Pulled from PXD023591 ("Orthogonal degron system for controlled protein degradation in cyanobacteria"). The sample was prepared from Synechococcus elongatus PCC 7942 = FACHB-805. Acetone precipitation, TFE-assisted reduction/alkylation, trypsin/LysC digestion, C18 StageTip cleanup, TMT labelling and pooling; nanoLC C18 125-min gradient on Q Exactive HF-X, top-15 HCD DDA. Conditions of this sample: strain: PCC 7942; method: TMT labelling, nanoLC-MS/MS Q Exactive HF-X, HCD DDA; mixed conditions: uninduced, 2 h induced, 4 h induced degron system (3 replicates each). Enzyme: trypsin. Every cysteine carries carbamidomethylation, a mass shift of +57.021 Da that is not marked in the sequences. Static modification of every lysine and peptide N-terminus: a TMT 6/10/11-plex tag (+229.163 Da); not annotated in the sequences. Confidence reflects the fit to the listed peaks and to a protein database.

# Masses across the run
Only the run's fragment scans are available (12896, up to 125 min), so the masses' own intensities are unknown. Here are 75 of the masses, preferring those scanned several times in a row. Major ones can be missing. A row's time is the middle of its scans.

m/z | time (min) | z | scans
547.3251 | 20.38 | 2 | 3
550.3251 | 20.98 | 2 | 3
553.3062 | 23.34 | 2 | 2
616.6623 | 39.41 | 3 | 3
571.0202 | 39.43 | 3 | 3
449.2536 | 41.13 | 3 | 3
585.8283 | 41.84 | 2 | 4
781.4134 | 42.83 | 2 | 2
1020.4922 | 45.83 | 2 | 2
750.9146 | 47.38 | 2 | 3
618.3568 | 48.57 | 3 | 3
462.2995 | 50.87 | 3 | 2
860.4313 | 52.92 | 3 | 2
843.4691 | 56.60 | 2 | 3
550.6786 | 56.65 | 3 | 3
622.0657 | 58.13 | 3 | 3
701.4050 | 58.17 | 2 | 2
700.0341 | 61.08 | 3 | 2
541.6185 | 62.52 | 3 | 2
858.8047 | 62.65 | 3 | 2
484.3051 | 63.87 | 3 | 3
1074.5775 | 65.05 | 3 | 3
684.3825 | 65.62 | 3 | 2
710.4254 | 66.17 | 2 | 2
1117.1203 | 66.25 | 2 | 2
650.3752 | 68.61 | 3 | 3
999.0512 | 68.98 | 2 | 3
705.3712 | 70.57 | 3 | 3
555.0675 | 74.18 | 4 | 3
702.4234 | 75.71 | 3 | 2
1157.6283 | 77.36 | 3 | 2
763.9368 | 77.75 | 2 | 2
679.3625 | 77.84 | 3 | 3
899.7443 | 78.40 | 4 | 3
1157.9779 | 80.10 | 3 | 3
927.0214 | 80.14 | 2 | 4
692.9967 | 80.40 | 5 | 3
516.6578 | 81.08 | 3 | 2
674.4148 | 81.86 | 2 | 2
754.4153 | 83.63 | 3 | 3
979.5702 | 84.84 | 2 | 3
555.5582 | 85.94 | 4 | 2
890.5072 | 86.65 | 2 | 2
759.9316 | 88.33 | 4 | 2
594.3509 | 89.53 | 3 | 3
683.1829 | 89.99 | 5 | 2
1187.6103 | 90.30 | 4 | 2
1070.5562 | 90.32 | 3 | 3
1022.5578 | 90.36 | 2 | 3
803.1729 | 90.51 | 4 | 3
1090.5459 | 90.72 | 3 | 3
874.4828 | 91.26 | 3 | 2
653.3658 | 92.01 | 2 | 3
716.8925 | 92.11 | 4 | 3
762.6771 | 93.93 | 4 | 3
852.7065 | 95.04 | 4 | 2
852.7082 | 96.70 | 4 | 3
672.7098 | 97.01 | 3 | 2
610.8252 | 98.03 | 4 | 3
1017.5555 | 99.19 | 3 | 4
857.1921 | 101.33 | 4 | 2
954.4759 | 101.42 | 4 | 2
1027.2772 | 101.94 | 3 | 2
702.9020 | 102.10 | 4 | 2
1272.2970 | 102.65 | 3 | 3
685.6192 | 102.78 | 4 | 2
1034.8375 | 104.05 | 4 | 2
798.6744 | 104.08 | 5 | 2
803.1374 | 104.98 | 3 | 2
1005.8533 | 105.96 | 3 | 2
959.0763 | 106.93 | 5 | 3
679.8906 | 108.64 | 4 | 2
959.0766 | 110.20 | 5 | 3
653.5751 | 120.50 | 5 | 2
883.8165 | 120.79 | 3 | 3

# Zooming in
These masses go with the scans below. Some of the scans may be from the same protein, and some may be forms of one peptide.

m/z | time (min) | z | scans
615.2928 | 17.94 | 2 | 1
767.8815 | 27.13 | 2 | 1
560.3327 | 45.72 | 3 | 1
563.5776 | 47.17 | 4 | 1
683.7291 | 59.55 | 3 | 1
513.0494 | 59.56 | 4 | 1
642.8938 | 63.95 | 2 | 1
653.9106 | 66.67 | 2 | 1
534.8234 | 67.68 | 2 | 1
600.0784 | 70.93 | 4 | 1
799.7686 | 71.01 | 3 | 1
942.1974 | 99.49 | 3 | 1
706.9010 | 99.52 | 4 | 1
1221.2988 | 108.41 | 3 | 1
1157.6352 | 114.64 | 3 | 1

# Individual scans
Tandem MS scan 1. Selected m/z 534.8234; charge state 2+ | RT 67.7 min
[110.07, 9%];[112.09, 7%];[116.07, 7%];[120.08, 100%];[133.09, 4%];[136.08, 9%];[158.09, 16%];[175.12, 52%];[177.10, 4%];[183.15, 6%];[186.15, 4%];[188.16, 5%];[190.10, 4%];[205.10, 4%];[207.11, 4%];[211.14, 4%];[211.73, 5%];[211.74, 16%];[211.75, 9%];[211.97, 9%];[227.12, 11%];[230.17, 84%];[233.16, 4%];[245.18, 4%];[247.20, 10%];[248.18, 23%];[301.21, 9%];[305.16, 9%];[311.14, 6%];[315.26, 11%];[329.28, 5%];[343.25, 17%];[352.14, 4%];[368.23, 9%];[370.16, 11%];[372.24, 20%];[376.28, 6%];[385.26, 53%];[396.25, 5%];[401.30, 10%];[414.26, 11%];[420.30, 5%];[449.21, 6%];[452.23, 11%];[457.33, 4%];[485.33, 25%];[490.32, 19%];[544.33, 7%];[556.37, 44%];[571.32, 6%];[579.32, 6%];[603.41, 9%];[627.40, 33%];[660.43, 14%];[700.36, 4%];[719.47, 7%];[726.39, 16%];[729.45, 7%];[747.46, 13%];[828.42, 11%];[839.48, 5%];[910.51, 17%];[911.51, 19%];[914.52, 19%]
Top hit: LFLGSFR [0.99]
Ions assigned: y1 at 175.12, y5 at 579.32, y6 at 726.39, b1 at 343.25, b2 at 490.32, b3 at 603.41, b4 at 660.43, b5 at 747.46, y1-NH3 at 158.09, y2-NH3 at 305.16, y4-NH3 at 449.21, b5-H2O at 729.45, a1 at 315.26, a5 at 719.47, imm. R-NH3 at 112.09, imm. F at 120.08, whole tag at 230.17
Likely co-fragmented peptide: AAIAAFGAEADPLR/3 at m/z 534.63, with b2 at 372.24, y3 at 385.26, b3 at 485.33, b4 at 556.37, y5 at 571.32, b5 at 627.40, y6 at 700.36, y8 at 828.42

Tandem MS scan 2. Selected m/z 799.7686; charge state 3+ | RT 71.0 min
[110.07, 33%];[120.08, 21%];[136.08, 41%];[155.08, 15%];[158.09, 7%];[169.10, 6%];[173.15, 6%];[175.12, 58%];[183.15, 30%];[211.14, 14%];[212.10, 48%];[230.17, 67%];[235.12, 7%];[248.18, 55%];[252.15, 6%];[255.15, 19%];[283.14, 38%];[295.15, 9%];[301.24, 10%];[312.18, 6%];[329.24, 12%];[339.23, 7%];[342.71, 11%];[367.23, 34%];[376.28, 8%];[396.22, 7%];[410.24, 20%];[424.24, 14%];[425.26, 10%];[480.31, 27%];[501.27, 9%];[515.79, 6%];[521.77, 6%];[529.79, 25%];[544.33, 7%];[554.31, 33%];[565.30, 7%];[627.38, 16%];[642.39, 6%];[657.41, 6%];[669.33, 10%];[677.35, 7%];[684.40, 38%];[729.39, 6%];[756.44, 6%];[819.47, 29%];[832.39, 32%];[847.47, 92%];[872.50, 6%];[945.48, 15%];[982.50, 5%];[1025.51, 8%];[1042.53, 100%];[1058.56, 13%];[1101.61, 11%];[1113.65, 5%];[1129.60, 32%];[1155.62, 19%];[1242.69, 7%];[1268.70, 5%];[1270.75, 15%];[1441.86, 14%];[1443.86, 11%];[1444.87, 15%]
Top hit: HIFGYPGGAILPIYDELHR [0.99]
Ions assigned: y1 at 175.12, y2 at 312.18, y3 at 425.26, y4 at 554.31, y5 at 669.33, y6 at 832.39, y7 at 945.48, y8 at 1042.53, y8 2+ at 521.77, y9 at 1155.62, y10 at 1268.70, b1 at 367.23, b2 at 480.31, b3 at 627.38, b4 at 684.40, b4 2+ at 342.71, b5 at 847.47, b5 2+ at 424.24, b7 2+ at 501.27, b8 at 1058.56, b8 2+ at 529.79, b9 at 1129.60, b9 2+ at 565.30, b10 at 1242.69, y1-NH3 at 158.09, y2-NH3 at 295.15, y8-NH3 at 1025.51, a1 at 339.23, a5 at 819.47, a9 at 1101.61, internal PG at 155.08, internal LP-CO at 183.15, internal LP at 211.14, internal PGG at 212.10, internal PGGA at 283.14, internal PGGAI at 396.22, imm. H at 110.07, imm. F at 120.08, imm. Y at 136.08, whole tag at 230.17

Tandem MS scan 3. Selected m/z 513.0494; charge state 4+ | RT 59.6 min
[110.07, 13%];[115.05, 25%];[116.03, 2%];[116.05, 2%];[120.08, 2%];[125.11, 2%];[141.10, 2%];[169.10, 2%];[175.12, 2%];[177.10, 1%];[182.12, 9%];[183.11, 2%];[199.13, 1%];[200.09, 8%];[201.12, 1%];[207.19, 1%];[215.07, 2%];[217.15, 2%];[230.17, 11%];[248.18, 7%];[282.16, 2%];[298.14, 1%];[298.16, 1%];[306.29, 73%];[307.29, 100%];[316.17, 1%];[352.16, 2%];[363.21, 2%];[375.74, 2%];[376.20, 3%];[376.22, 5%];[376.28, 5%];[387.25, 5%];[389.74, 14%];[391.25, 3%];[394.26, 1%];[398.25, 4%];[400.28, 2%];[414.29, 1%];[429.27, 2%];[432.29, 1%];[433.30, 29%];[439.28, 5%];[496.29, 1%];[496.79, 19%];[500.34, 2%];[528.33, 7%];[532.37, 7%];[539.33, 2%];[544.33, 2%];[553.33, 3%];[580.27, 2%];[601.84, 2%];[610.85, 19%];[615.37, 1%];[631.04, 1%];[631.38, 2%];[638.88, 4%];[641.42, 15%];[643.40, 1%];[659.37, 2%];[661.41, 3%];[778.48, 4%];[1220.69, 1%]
Top hit: AQVIHVDIDPAEVGK [0.99]
Ions assigned: y1 at 376.28, y2 at 433.30, y2 2+ at 217.15, y3 at 532.37, y4 at 661.41, b2 at 429.27, b3 at 528.33, b4 at 641.42, b5 at 778.48, b5 2+ at 389.74, b6 2+ at 439.28, b7 2+ at 496.79, b8 2+ at 553.33, b9 at 1220.69, b9 2+ at 610.85, b10 2+ at 659.37, y4-H2O at 643.40, b8-H2O 2+ at 544.33, b9-H2O 2+ at 601.84, a3 at 500.34, internal PAE at 298.14, internal HVD at 352.16, imm. H at 110.07, whole tag at 230.17

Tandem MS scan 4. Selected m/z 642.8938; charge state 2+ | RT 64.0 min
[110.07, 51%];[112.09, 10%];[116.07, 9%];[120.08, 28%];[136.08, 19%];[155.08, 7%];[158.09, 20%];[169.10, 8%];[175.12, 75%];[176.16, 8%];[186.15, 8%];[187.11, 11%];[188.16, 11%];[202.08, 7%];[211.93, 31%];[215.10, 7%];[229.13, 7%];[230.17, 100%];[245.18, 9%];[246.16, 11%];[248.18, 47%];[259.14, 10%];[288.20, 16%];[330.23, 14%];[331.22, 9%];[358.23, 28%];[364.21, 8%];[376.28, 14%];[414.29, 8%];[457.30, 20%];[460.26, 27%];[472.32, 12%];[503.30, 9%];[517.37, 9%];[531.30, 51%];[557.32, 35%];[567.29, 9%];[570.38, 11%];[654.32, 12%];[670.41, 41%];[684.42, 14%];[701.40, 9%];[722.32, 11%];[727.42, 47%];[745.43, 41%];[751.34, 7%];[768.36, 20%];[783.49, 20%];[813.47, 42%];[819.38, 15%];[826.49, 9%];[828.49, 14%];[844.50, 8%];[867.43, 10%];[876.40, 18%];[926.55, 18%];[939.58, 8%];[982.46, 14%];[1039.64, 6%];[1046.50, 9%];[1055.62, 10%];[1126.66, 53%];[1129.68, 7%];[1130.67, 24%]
Top hit: QVLNELLAR [0.99]
Ions assigned: y1 at 175.12, y2 at 246.16, y4 at 472.32, y7 at 828.49, b1 at 358.23, b2 at 457.30, b3 at 570.38, b4 at 684.42, b5 at 813.47, b6 at 926.55, b7 at 1039.64, y1-NH3 at 158.09, y2-NH3 at 229.13, a1 at 330.23, imm. R-NH3 at 112.09, whole tag at 230.17
Likely co-fragmented peptide: AGAAGILVGIGPGAACTSR/3 at m/z 643.36, with b5 at 557.32, b6 at 670.41, y7 at 722.32, b7 at 783.49, y8 at 819.38, y9 at 876.40, b9 at 939.58, y11 at 1046.50

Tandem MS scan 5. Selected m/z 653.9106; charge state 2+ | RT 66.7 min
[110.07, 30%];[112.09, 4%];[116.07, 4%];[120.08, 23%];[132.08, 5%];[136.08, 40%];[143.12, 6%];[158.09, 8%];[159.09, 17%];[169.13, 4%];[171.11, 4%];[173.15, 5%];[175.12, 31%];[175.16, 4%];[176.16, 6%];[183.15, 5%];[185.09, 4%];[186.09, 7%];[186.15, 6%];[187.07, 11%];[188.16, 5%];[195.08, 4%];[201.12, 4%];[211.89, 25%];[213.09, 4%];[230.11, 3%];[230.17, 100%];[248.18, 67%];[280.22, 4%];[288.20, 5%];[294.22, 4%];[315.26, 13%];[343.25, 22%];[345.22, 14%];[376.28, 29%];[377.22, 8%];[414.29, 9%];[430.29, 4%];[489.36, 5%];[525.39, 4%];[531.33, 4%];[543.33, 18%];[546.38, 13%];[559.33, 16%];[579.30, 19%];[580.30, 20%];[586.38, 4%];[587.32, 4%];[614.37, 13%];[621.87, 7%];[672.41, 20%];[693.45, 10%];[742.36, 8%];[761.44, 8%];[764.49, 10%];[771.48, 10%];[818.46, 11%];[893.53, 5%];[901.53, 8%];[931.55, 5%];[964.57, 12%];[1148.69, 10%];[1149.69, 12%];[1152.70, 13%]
Top hit: LAEAFGIK [0.99]
Ions assigned: y1 at 376.28, y2 at 489.36, y3 at 546.38, y4 at 693.45, y5 at 764.49, y6 at 893.53, y7 at 964.57, b1 at 343.25, b2 at 414.29, b3 at 543.33, b4 at 614.37, b5 at 761.44, b6 at 818.46, b7 at 931.55, a1 at 315.26, a4 at 586.38, imm. F at 120.08, whole tag at 230.17

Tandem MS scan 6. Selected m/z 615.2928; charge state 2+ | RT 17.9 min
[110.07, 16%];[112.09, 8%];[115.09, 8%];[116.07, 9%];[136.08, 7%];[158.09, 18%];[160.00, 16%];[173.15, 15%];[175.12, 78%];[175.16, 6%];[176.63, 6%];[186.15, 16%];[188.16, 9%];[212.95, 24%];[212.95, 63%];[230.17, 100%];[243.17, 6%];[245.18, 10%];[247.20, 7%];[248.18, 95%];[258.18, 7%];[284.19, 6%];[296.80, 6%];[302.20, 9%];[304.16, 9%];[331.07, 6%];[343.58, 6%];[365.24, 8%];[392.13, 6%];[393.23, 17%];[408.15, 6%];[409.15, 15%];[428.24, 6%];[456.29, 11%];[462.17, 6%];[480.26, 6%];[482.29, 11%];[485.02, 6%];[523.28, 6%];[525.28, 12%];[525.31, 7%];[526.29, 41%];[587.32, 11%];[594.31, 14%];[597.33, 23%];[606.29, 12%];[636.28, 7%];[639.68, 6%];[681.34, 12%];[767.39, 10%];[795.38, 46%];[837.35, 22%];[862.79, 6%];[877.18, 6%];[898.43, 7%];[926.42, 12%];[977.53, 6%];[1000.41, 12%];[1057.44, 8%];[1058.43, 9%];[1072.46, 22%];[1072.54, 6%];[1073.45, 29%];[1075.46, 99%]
Top hit: YSNSNMER [0.99]
Ions assigned: y1 at 175.12, y2 at 304.16, y5 at 636.28, y7 at 837.35, b1 at 393.23, b2 at 480.26, b3 at 594.31, b4 at 681.34, b5 at 795.38, b6 at 926.42, y1-NH3 at 158.09, a1 at 365.24, a5 at 767.39, a6 at 898.43, parent-H2O 2+ at 606.29, internal SNME at 462.17, imm. R-NH3 at 112.09, imm. Y at 136.08, whole tag at 230.17

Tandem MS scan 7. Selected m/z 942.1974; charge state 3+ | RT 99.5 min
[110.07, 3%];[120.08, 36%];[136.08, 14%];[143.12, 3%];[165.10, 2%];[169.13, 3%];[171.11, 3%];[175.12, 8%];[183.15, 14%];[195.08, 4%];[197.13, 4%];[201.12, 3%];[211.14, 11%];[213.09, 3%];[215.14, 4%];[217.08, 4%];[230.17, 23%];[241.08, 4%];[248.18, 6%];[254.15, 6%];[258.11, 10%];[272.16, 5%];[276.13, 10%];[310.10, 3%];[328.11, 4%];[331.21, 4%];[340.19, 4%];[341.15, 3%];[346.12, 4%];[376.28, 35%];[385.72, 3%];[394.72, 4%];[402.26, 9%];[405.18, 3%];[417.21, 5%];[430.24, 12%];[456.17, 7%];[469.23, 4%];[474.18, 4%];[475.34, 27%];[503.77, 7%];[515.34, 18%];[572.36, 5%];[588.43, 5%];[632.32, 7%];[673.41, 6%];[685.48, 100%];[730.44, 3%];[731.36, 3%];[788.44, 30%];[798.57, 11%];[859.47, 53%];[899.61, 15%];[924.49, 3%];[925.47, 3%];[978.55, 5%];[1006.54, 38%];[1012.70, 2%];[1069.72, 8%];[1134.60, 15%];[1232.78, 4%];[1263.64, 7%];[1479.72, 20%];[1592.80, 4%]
Top hit: TAIGTDAFQETDIYGITLPIVK [0.99]
Ions assigned: y1 at 376.28, y2 at 475.34, y3 at 588.43, y4 at 685.48, y5 at 798.57, y6 at 899.61, y7 at 1012.70, y8 at 1069.72, y9 at 1232.78, b2 at 402.26, b3 at 515.34, b4 at 572.36, b5 at 673.41, b6 at 788.44, b7 at 859.47, b8 at 1006.54, b9 at 1134.60, b10 at 1263.64, b12 at 1479.72, b13 at 1592.80, a8 at 978.55, internal IG-CO at 143.12, internal IG at 171.11, internal LP-CO at 183.15, internal IT-H2O at 197.13, internal LP at 211.14, internal IT at 215.14, internal TD at 217.08, internal IGT-H2O at 254.15, internal QE at 258.11, internal IGT at 272.16, internal FQ at 276.13, internal ETD-H2O at 328.11, internal ETD at 346.12, internal FQE at 405.18, internal QETD at 474.18, imm. F at 120.08, imm. Y at 136.08, whole tag at 230.17

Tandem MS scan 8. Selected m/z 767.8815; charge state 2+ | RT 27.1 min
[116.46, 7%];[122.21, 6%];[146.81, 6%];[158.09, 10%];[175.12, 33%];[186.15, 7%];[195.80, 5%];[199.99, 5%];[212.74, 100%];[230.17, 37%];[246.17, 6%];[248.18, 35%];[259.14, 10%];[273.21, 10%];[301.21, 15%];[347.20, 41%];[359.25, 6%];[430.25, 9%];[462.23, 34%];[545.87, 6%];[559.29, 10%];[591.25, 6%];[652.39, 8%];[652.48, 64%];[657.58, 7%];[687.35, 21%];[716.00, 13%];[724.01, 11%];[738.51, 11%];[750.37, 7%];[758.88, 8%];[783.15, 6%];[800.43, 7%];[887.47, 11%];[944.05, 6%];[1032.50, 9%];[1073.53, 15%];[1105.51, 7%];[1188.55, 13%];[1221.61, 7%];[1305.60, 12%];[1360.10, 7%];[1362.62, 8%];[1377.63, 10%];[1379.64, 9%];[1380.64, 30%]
Top hit: AEEQISADDATR [0.99]
Ions assigned: y1 at 175.12, y3 at 347.20, y4 at 462.23, y10 at 1105.51, b1 at 301.21, b2 at 430.25, b3 at 559.29, b4 at 687.35, b5 at 800.43, b6 at 887.47, b8 at 1073.53, b9 at 1188.55, y1-NH3 at 158.09, y2-NH3 at 259.14, a1 at 273.21, parent-H2O 2+ at 758.88, whole tag at 230.17

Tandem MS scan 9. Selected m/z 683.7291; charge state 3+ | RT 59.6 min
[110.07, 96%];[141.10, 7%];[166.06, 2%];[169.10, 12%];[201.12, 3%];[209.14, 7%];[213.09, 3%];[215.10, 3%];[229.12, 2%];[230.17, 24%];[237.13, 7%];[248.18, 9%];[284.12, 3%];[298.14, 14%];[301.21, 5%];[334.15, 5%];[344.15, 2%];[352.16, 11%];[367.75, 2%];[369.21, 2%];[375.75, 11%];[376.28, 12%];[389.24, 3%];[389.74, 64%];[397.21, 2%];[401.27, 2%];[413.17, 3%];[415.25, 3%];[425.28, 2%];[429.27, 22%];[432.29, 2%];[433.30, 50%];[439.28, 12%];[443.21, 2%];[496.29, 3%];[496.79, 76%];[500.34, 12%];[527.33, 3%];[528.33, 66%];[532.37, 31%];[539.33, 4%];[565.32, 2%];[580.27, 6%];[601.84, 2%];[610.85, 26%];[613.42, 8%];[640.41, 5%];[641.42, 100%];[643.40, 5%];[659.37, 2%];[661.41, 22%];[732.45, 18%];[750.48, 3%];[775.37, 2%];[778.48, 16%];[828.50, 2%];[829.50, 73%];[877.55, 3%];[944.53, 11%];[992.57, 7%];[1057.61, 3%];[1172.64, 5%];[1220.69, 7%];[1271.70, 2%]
The same neutral mass as scan 3, in a different charge state and at about the same time. Shared peaks include that scan's b7 2+, b9, b9 2+, b10 2+, y1, y2, y3 and y4.
Top hit: AQVIHVDIDPAEVGK [0.99]
Ions assigned: y1 at 376.28, y2 at 433.30, y3 at 532.37, y4 at 661.41, y5 at 732.45, y6 at 829.50, y6 2+ at 415.25, y7 at 944.53, y8 at 1057.61, y9 at 1172.64, y10 at 1271.70, b1 at 301.21, b2 at 429.27, b3 at 528.33, b4 at 641.42, b5 at 778.48, b5 2+ at 389.74, b6 at 877.55, b6 2+ at 439.28, b7 at 992.57, b7 2+ at 496.79, b9 at 1220.69, b9 2+ at 610.85, b10 2+ at 659.37, y4-H2O at 643.40, b9-H2O 2+ at 601.84, a2 at 401.27, a3 at 500.34, a4 at 613.42, a5 at 750.48, internal PA-CO at 141.10, internal PA at 169.10, internal DI-CO at 201.12, internal HV-CO at 209.14, internal DP at 213.09, internal VD at 215.10, internal DI at 229.12, internal HV at 237.13, internal DPA at 284.12, internal PAE at 298.14, internal DID at 344.15, internal HVD at 352.16, internal IDPA at 397.21, internal DPAE at 413.17, internal VDID at 443.21, imm. H at 110.07, whole tag at 230.17

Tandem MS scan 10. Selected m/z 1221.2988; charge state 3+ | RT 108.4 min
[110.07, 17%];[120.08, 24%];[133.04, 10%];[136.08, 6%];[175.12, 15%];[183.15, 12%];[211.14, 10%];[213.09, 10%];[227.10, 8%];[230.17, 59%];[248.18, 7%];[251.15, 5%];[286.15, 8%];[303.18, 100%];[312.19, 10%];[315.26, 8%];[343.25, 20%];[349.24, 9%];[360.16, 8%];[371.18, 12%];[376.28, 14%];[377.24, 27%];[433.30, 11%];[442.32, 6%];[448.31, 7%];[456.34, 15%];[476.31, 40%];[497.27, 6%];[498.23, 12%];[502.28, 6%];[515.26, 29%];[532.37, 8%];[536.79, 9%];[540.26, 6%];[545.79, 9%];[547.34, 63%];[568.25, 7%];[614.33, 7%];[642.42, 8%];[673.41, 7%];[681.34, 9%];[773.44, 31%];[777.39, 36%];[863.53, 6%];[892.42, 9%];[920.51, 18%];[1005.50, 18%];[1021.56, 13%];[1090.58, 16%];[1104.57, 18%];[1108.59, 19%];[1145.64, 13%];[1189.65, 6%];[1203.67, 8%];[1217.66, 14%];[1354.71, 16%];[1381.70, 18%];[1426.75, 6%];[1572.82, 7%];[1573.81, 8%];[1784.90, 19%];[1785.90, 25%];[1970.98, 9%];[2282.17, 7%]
Top hit: FVAPEFTSLCPLTGQPDFAHLVLDYVPDQR [0.99]
Ions assigned: y1 at 175.12, y2 at 303.18, y4 at 515.26, y5 at 614.33, y6 at 777.39, y7 at 892.42, y8 at 1005.50, y9 at 1104.57, y10 at 1217.66, y11 at 1354.71, y13 at 1572.82, y15 at 1784.90, b1 at 377.24, b2 at 476.31, b3 at 547.34, b5 at 773.44, b6 at 920.51, b7 at 1021.56, b8 at 1108.59, b10 at 1381.70, y2-NH3 at 286.15, y4-NH3 at 498.23, b8-H2O at 1090.58, b9-H2O at 1203.67, a1 at 349.24, a2 at 448.31, internal PL-CO at 183.15, internal PL at 211.14, internal PD at 213.09, internal PE at 227.10, internal HL at 251.15, internal PLT at 312.19, internal PDF at 360.16, internal LCP at 371.18, internal PLTGQ at 497.27, internal PDFAH at 568.25, internal PDFAHL at 681.34, imm. H at 110.07, imm. F at 120.08, imm. C(cam) at 133.04, imm. Y at 136.08, whole tag at 230.17, y13 M+1 at 1573.81, y15 M+1 at 1785.90

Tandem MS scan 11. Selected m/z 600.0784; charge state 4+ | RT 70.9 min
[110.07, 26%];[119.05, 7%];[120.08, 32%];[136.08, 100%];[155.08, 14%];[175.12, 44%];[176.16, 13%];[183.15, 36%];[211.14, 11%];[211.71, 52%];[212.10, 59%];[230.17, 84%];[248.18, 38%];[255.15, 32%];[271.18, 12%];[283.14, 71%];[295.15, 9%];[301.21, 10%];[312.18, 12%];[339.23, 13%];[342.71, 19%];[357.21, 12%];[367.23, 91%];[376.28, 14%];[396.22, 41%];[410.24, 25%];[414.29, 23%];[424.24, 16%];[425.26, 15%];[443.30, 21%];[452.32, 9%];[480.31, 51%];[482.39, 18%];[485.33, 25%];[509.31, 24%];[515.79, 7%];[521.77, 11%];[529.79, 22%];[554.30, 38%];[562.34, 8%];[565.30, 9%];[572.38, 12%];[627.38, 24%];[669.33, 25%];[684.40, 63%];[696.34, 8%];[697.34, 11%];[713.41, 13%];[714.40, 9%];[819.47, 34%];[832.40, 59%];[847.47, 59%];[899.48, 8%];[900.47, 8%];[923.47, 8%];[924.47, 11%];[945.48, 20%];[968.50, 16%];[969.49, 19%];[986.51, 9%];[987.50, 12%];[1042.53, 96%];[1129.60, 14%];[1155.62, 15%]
The same neutral mass as scan 2, at another charge and at about the same time. The peaks in common include that scan's y3, y4, y5, y6, y7, y8, y8 2+ and y9.
Top hit: HIFGYPGGAILPIYDELHR [0.99]
Ions assigned: y1 at 175.12, y2 at 312.18, y3 at 425.26, y4 at 554.30, y5 at 669.33, y6 at 832.40, y7 at 945.48, y8 at 1042.53, y8 2+ at 521.77, y9 at 1155.62, b1 at 367.23, b2 at 480.31, b3 at 627.38, b4 at 684.40, b4 2+ at 342.71, b5 at 847.47, b5 2+ at 424.24, b8 2+ at 529.79, b9 at 1129.60, b9 2+ at 565.30, y2-NH3 at 295.15, a1 at 339.23, a2 at 452.32, a5 at 819.47, internal PG at 155.08, internal LP-CO at 183.15, internal LP at 211.14, internal PGG at 212.10, internal PGGA at 283.14, internal PGGAI at 396.22, internal PGGAIL at 509.31, imm. H at 110.07, imm. F at 120.08, imm. Y at 136.08, whole tag at 230.17

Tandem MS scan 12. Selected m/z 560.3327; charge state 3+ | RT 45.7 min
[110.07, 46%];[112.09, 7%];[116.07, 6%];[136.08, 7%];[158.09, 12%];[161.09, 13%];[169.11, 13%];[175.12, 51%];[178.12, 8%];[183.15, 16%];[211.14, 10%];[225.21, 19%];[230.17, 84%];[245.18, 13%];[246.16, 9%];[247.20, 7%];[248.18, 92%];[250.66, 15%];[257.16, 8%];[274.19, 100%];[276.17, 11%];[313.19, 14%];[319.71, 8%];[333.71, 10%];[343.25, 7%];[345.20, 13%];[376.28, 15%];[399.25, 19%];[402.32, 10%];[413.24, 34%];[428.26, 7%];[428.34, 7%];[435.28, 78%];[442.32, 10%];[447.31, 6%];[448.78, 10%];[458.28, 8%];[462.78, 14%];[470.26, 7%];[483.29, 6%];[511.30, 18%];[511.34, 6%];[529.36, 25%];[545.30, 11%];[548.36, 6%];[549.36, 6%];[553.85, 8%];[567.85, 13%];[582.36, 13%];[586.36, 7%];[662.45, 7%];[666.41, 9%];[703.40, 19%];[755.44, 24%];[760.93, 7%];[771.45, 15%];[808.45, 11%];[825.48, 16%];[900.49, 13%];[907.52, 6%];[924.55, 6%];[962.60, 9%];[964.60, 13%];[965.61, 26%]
Top hit: NRVPEVPIVGDVR [0.99]
Ions assigned: y1 at 175.12, y2 at 274.19, y5 at 545.30, y7 at 755.44, b2 2+ at 250.66, b5 at 825.48, b5 2+ at 413.24, b6 at 924.55, b6 2+ at 462.78, b7 2+ at 511.30, b8 2+ at 567.85, b11 2+ at 703.40, y1-NH3 at 158.09, y2-NH3 at 257.16, b2-NH3 at 483.29, b3-NH3 at 582.36, b5-NH3 at 808.45, b6-NH3 at 907.52, imm. R-NH3 at 112.09, whole tag at 230.17

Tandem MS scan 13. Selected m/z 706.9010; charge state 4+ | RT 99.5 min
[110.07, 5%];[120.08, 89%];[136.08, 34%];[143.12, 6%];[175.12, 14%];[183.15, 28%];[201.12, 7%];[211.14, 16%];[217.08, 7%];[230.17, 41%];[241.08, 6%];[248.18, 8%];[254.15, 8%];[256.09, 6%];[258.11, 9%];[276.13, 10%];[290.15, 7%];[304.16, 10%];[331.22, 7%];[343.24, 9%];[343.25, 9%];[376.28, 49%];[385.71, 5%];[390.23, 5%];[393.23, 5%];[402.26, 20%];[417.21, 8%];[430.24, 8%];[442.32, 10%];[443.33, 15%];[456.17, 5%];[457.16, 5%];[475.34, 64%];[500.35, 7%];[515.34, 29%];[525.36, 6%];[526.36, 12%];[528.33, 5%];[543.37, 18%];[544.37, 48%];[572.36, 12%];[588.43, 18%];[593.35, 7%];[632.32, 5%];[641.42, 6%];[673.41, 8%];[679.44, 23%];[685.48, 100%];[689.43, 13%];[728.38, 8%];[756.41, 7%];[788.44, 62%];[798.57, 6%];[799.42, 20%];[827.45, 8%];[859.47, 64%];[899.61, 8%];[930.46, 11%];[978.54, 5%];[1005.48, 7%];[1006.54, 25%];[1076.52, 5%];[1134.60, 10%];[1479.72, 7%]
The same neutral mass as scan 7, at another charge and at about the same time. Shared peaks include scan 7's b9, b12, y1, y2, y3, y4, y5 and y6.
Top hit: TAIGTDAFQETDIYGITLPIVK [0.99]
Ions assigned: y1 at 376.28, y2 at 475.34, y3 at 588.43, y4 at 685.48, y4 2+ at 343.24, y5 at 798.57, y6 at 899.61, b1 at 331.22, b2 at 402.26, b3 at 515.34, b4 at 572.36, b5 at 673.41, b6 at 788.44, b7 at 859.47, b8 at 1006.54, b9 at 1134.60, b12 at 1479.72, y8-H2O 2+ at 526.36, a8 at 978.54, internal LP-CO at 183.15, internal LP at 211.14, internal TD at 217.08, internal QE at 258.11, internal FQ at 276.13, imm. F at 120.08, imm. Y at 136.08, whole tag at 230.17

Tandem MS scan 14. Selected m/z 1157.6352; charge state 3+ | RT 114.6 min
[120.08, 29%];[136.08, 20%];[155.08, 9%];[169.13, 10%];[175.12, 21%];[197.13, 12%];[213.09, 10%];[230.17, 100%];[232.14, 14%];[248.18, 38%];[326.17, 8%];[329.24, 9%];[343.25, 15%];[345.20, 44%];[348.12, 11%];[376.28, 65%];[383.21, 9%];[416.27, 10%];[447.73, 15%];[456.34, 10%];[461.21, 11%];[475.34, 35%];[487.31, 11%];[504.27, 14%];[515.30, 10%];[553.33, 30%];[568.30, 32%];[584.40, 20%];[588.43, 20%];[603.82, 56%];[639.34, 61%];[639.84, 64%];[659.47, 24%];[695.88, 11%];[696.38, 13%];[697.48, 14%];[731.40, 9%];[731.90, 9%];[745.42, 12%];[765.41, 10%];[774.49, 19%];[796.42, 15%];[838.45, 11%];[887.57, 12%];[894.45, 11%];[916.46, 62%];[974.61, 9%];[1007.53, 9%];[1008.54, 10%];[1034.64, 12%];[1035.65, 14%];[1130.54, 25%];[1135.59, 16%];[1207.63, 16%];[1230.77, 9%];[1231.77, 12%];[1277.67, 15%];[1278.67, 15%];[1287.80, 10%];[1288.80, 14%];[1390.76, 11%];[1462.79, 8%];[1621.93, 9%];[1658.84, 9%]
Top hit: VSHPDELQAAIAEM[+15.9949]LAFDGPVFLDAIVK [0.99]
Ions assigned: y1 at 376.28, y2 at 475.34, y3 at 588.43, y4 at 659.47, y5 at 774.49, y6 at 887.57, y7 at 1034.64, y9 at 1230.77, y10 at 1287.80, b1 at 329.24, b2 at 416.27, b3 at 553.33, b5 at 765.41, b5 2+ at 383.21, b6 at 894.45, b6 2+ at 447.73, b7 at 1007.53, b7 2+ at 504.27, b8 at 1135.59, b8 2+ at 568.30, b9 2+ at 603.82, b10 at 1277.67, b10 2+ at 639.34, b11 at 1390.76, b11 2+ at 695.88, b12 2+ at 731.40, internal GP at 155.08, internal PV-CO at 169.13, internal PV at 197.13, internal PD at 213.09, internal AEM[+15.9949] at 348.12, internal IAEM[+15.9949] at 461.21, imm. F at 120.08, whole tag at 230.17, b10 2+ M+1 at 639.84, b11 2+ M+1 at 696.38, b12 2+ M+1 at 731.90, b7 M+1 at 1008.54, y7 M+1 at 1035.65, y9 M+1 at 1231.77, b10 M+1 at 1278.67, y10 M+1 at 1288.80

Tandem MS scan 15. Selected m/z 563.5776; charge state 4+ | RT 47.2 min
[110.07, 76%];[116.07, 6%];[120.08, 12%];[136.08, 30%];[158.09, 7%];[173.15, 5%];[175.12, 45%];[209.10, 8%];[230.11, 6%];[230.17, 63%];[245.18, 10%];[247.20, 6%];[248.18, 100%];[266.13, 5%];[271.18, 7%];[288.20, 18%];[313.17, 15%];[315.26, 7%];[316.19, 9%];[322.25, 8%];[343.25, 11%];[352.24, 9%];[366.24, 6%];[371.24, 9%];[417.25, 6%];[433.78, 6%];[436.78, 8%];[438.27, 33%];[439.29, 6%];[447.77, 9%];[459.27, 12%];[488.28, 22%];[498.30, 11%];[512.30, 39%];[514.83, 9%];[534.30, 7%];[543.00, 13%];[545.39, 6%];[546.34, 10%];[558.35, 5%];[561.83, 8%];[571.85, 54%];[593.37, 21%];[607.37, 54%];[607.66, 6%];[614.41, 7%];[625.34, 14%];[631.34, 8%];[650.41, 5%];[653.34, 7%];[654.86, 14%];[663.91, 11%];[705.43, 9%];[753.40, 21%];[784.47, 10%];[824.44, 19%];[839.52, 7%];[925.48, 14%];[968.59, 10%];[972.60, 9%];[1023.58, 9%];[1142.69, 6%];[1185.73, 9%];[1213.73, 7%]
Top hit: RPLLYVGGGAITAGAHAELR [0.99]
Ions assigned: y1 at 175.12, y2 at 288.20, y3 at 417.25, y4 at 488.28, y5 at 625.34, y5 2+ at 313.17, y7 at 753.40, y8 at 824.44, y9 at 925.48, b5 2+ at 436.78, b7 2+ at 514.83, b9 at 1142.69, b9 2+ at 571.85, b10 at 1213.73, b10 2+ at 607.37, b11 2+ at 663.91, y1-NH3 at 158.09, y2-NH3 at 271.18, b12-H2O 2+ at 705.43, a10 at 1185.73, internal AH at 209.10, internal TAG at 230.11, internal GAH at 266.13, imm. H at 110.07, imm. Y at 136.08, whole tag at 230.17

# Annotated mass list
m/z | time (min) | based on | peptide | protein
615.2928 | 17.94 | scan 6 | YSNSNMER | Acetolactate synthase (Q31RZ8)
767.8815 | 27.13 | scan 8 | AEEQISADDATR | Acetolactate synthase (Q31RZ8)
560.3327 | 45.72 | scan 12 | NRVPEVPIVGDVR | Acetolactate synthase (Q31RZ8)
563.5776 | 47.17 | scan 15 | RPLLYVGGGAITAGAHAELR | Acetolactate synthase (Q31RZ8)
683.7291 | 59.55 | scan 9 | AQVIHVDIDPAEVGK | Acetolactate synthase (Q31RZ8)
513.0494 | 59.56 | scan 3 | AQVIHVDIDPAEVGK | Acetolactate synthase (Q31RZ8)
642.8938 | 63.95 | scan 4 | QVLNELLAR | Acetolactate synthase (Q31RZ8)
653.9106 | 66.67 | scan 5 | LAEAFGIK | Acetolactate synthase (Q31RZ8)
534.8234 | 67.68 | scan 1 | LFLGSFR | queF
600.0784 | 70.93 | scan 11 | HIFGYPGGAILPIYDELHR | Acetolactate synthase (Q31RZ8)
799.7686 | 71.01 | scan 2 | HIFGYPGGAILPIYDELHR | Acetolactate synthase (Q31RZ8)
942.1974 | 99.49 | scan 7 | TAIGTDAFQETDIYGITLPIVK | Acetolactate synthase (Q31RZ8)
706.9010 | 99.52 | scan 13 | TAIGTDAFQETDIYGITLPIVK | Acetolactate synthase (Q31RZ8)
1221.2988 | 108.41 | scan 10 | FVAPEFTSLCPLTGQPDFAHLVLDYVPDQR | queF
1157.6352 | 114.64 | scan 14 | VSHPDELQAAIAEM[+15.9949]LAFDGPVFLDAIVK | Acetolactate synthase (Q31RZ8)

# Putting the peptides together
- Scans 1 and 10: 2 peptides of NADPH-dependent 7-cyano-7-deazaguanine reductase (queF, Q8GJN6). These scans cover residues 63-92 and 101-107 of its 174 residues.
- Scans 2, 3, 4, 5, 6, 7, 8, 9, 11, 12, 13, 14 and 15: 10 peptides of Acetolactate synthase (Synpcc7942_0139, Q31RZ8). These scans cover residues 29-47, 117-138, 219-238, 309-357, 502-509, 517-524 and 528-555 of its 612 residues.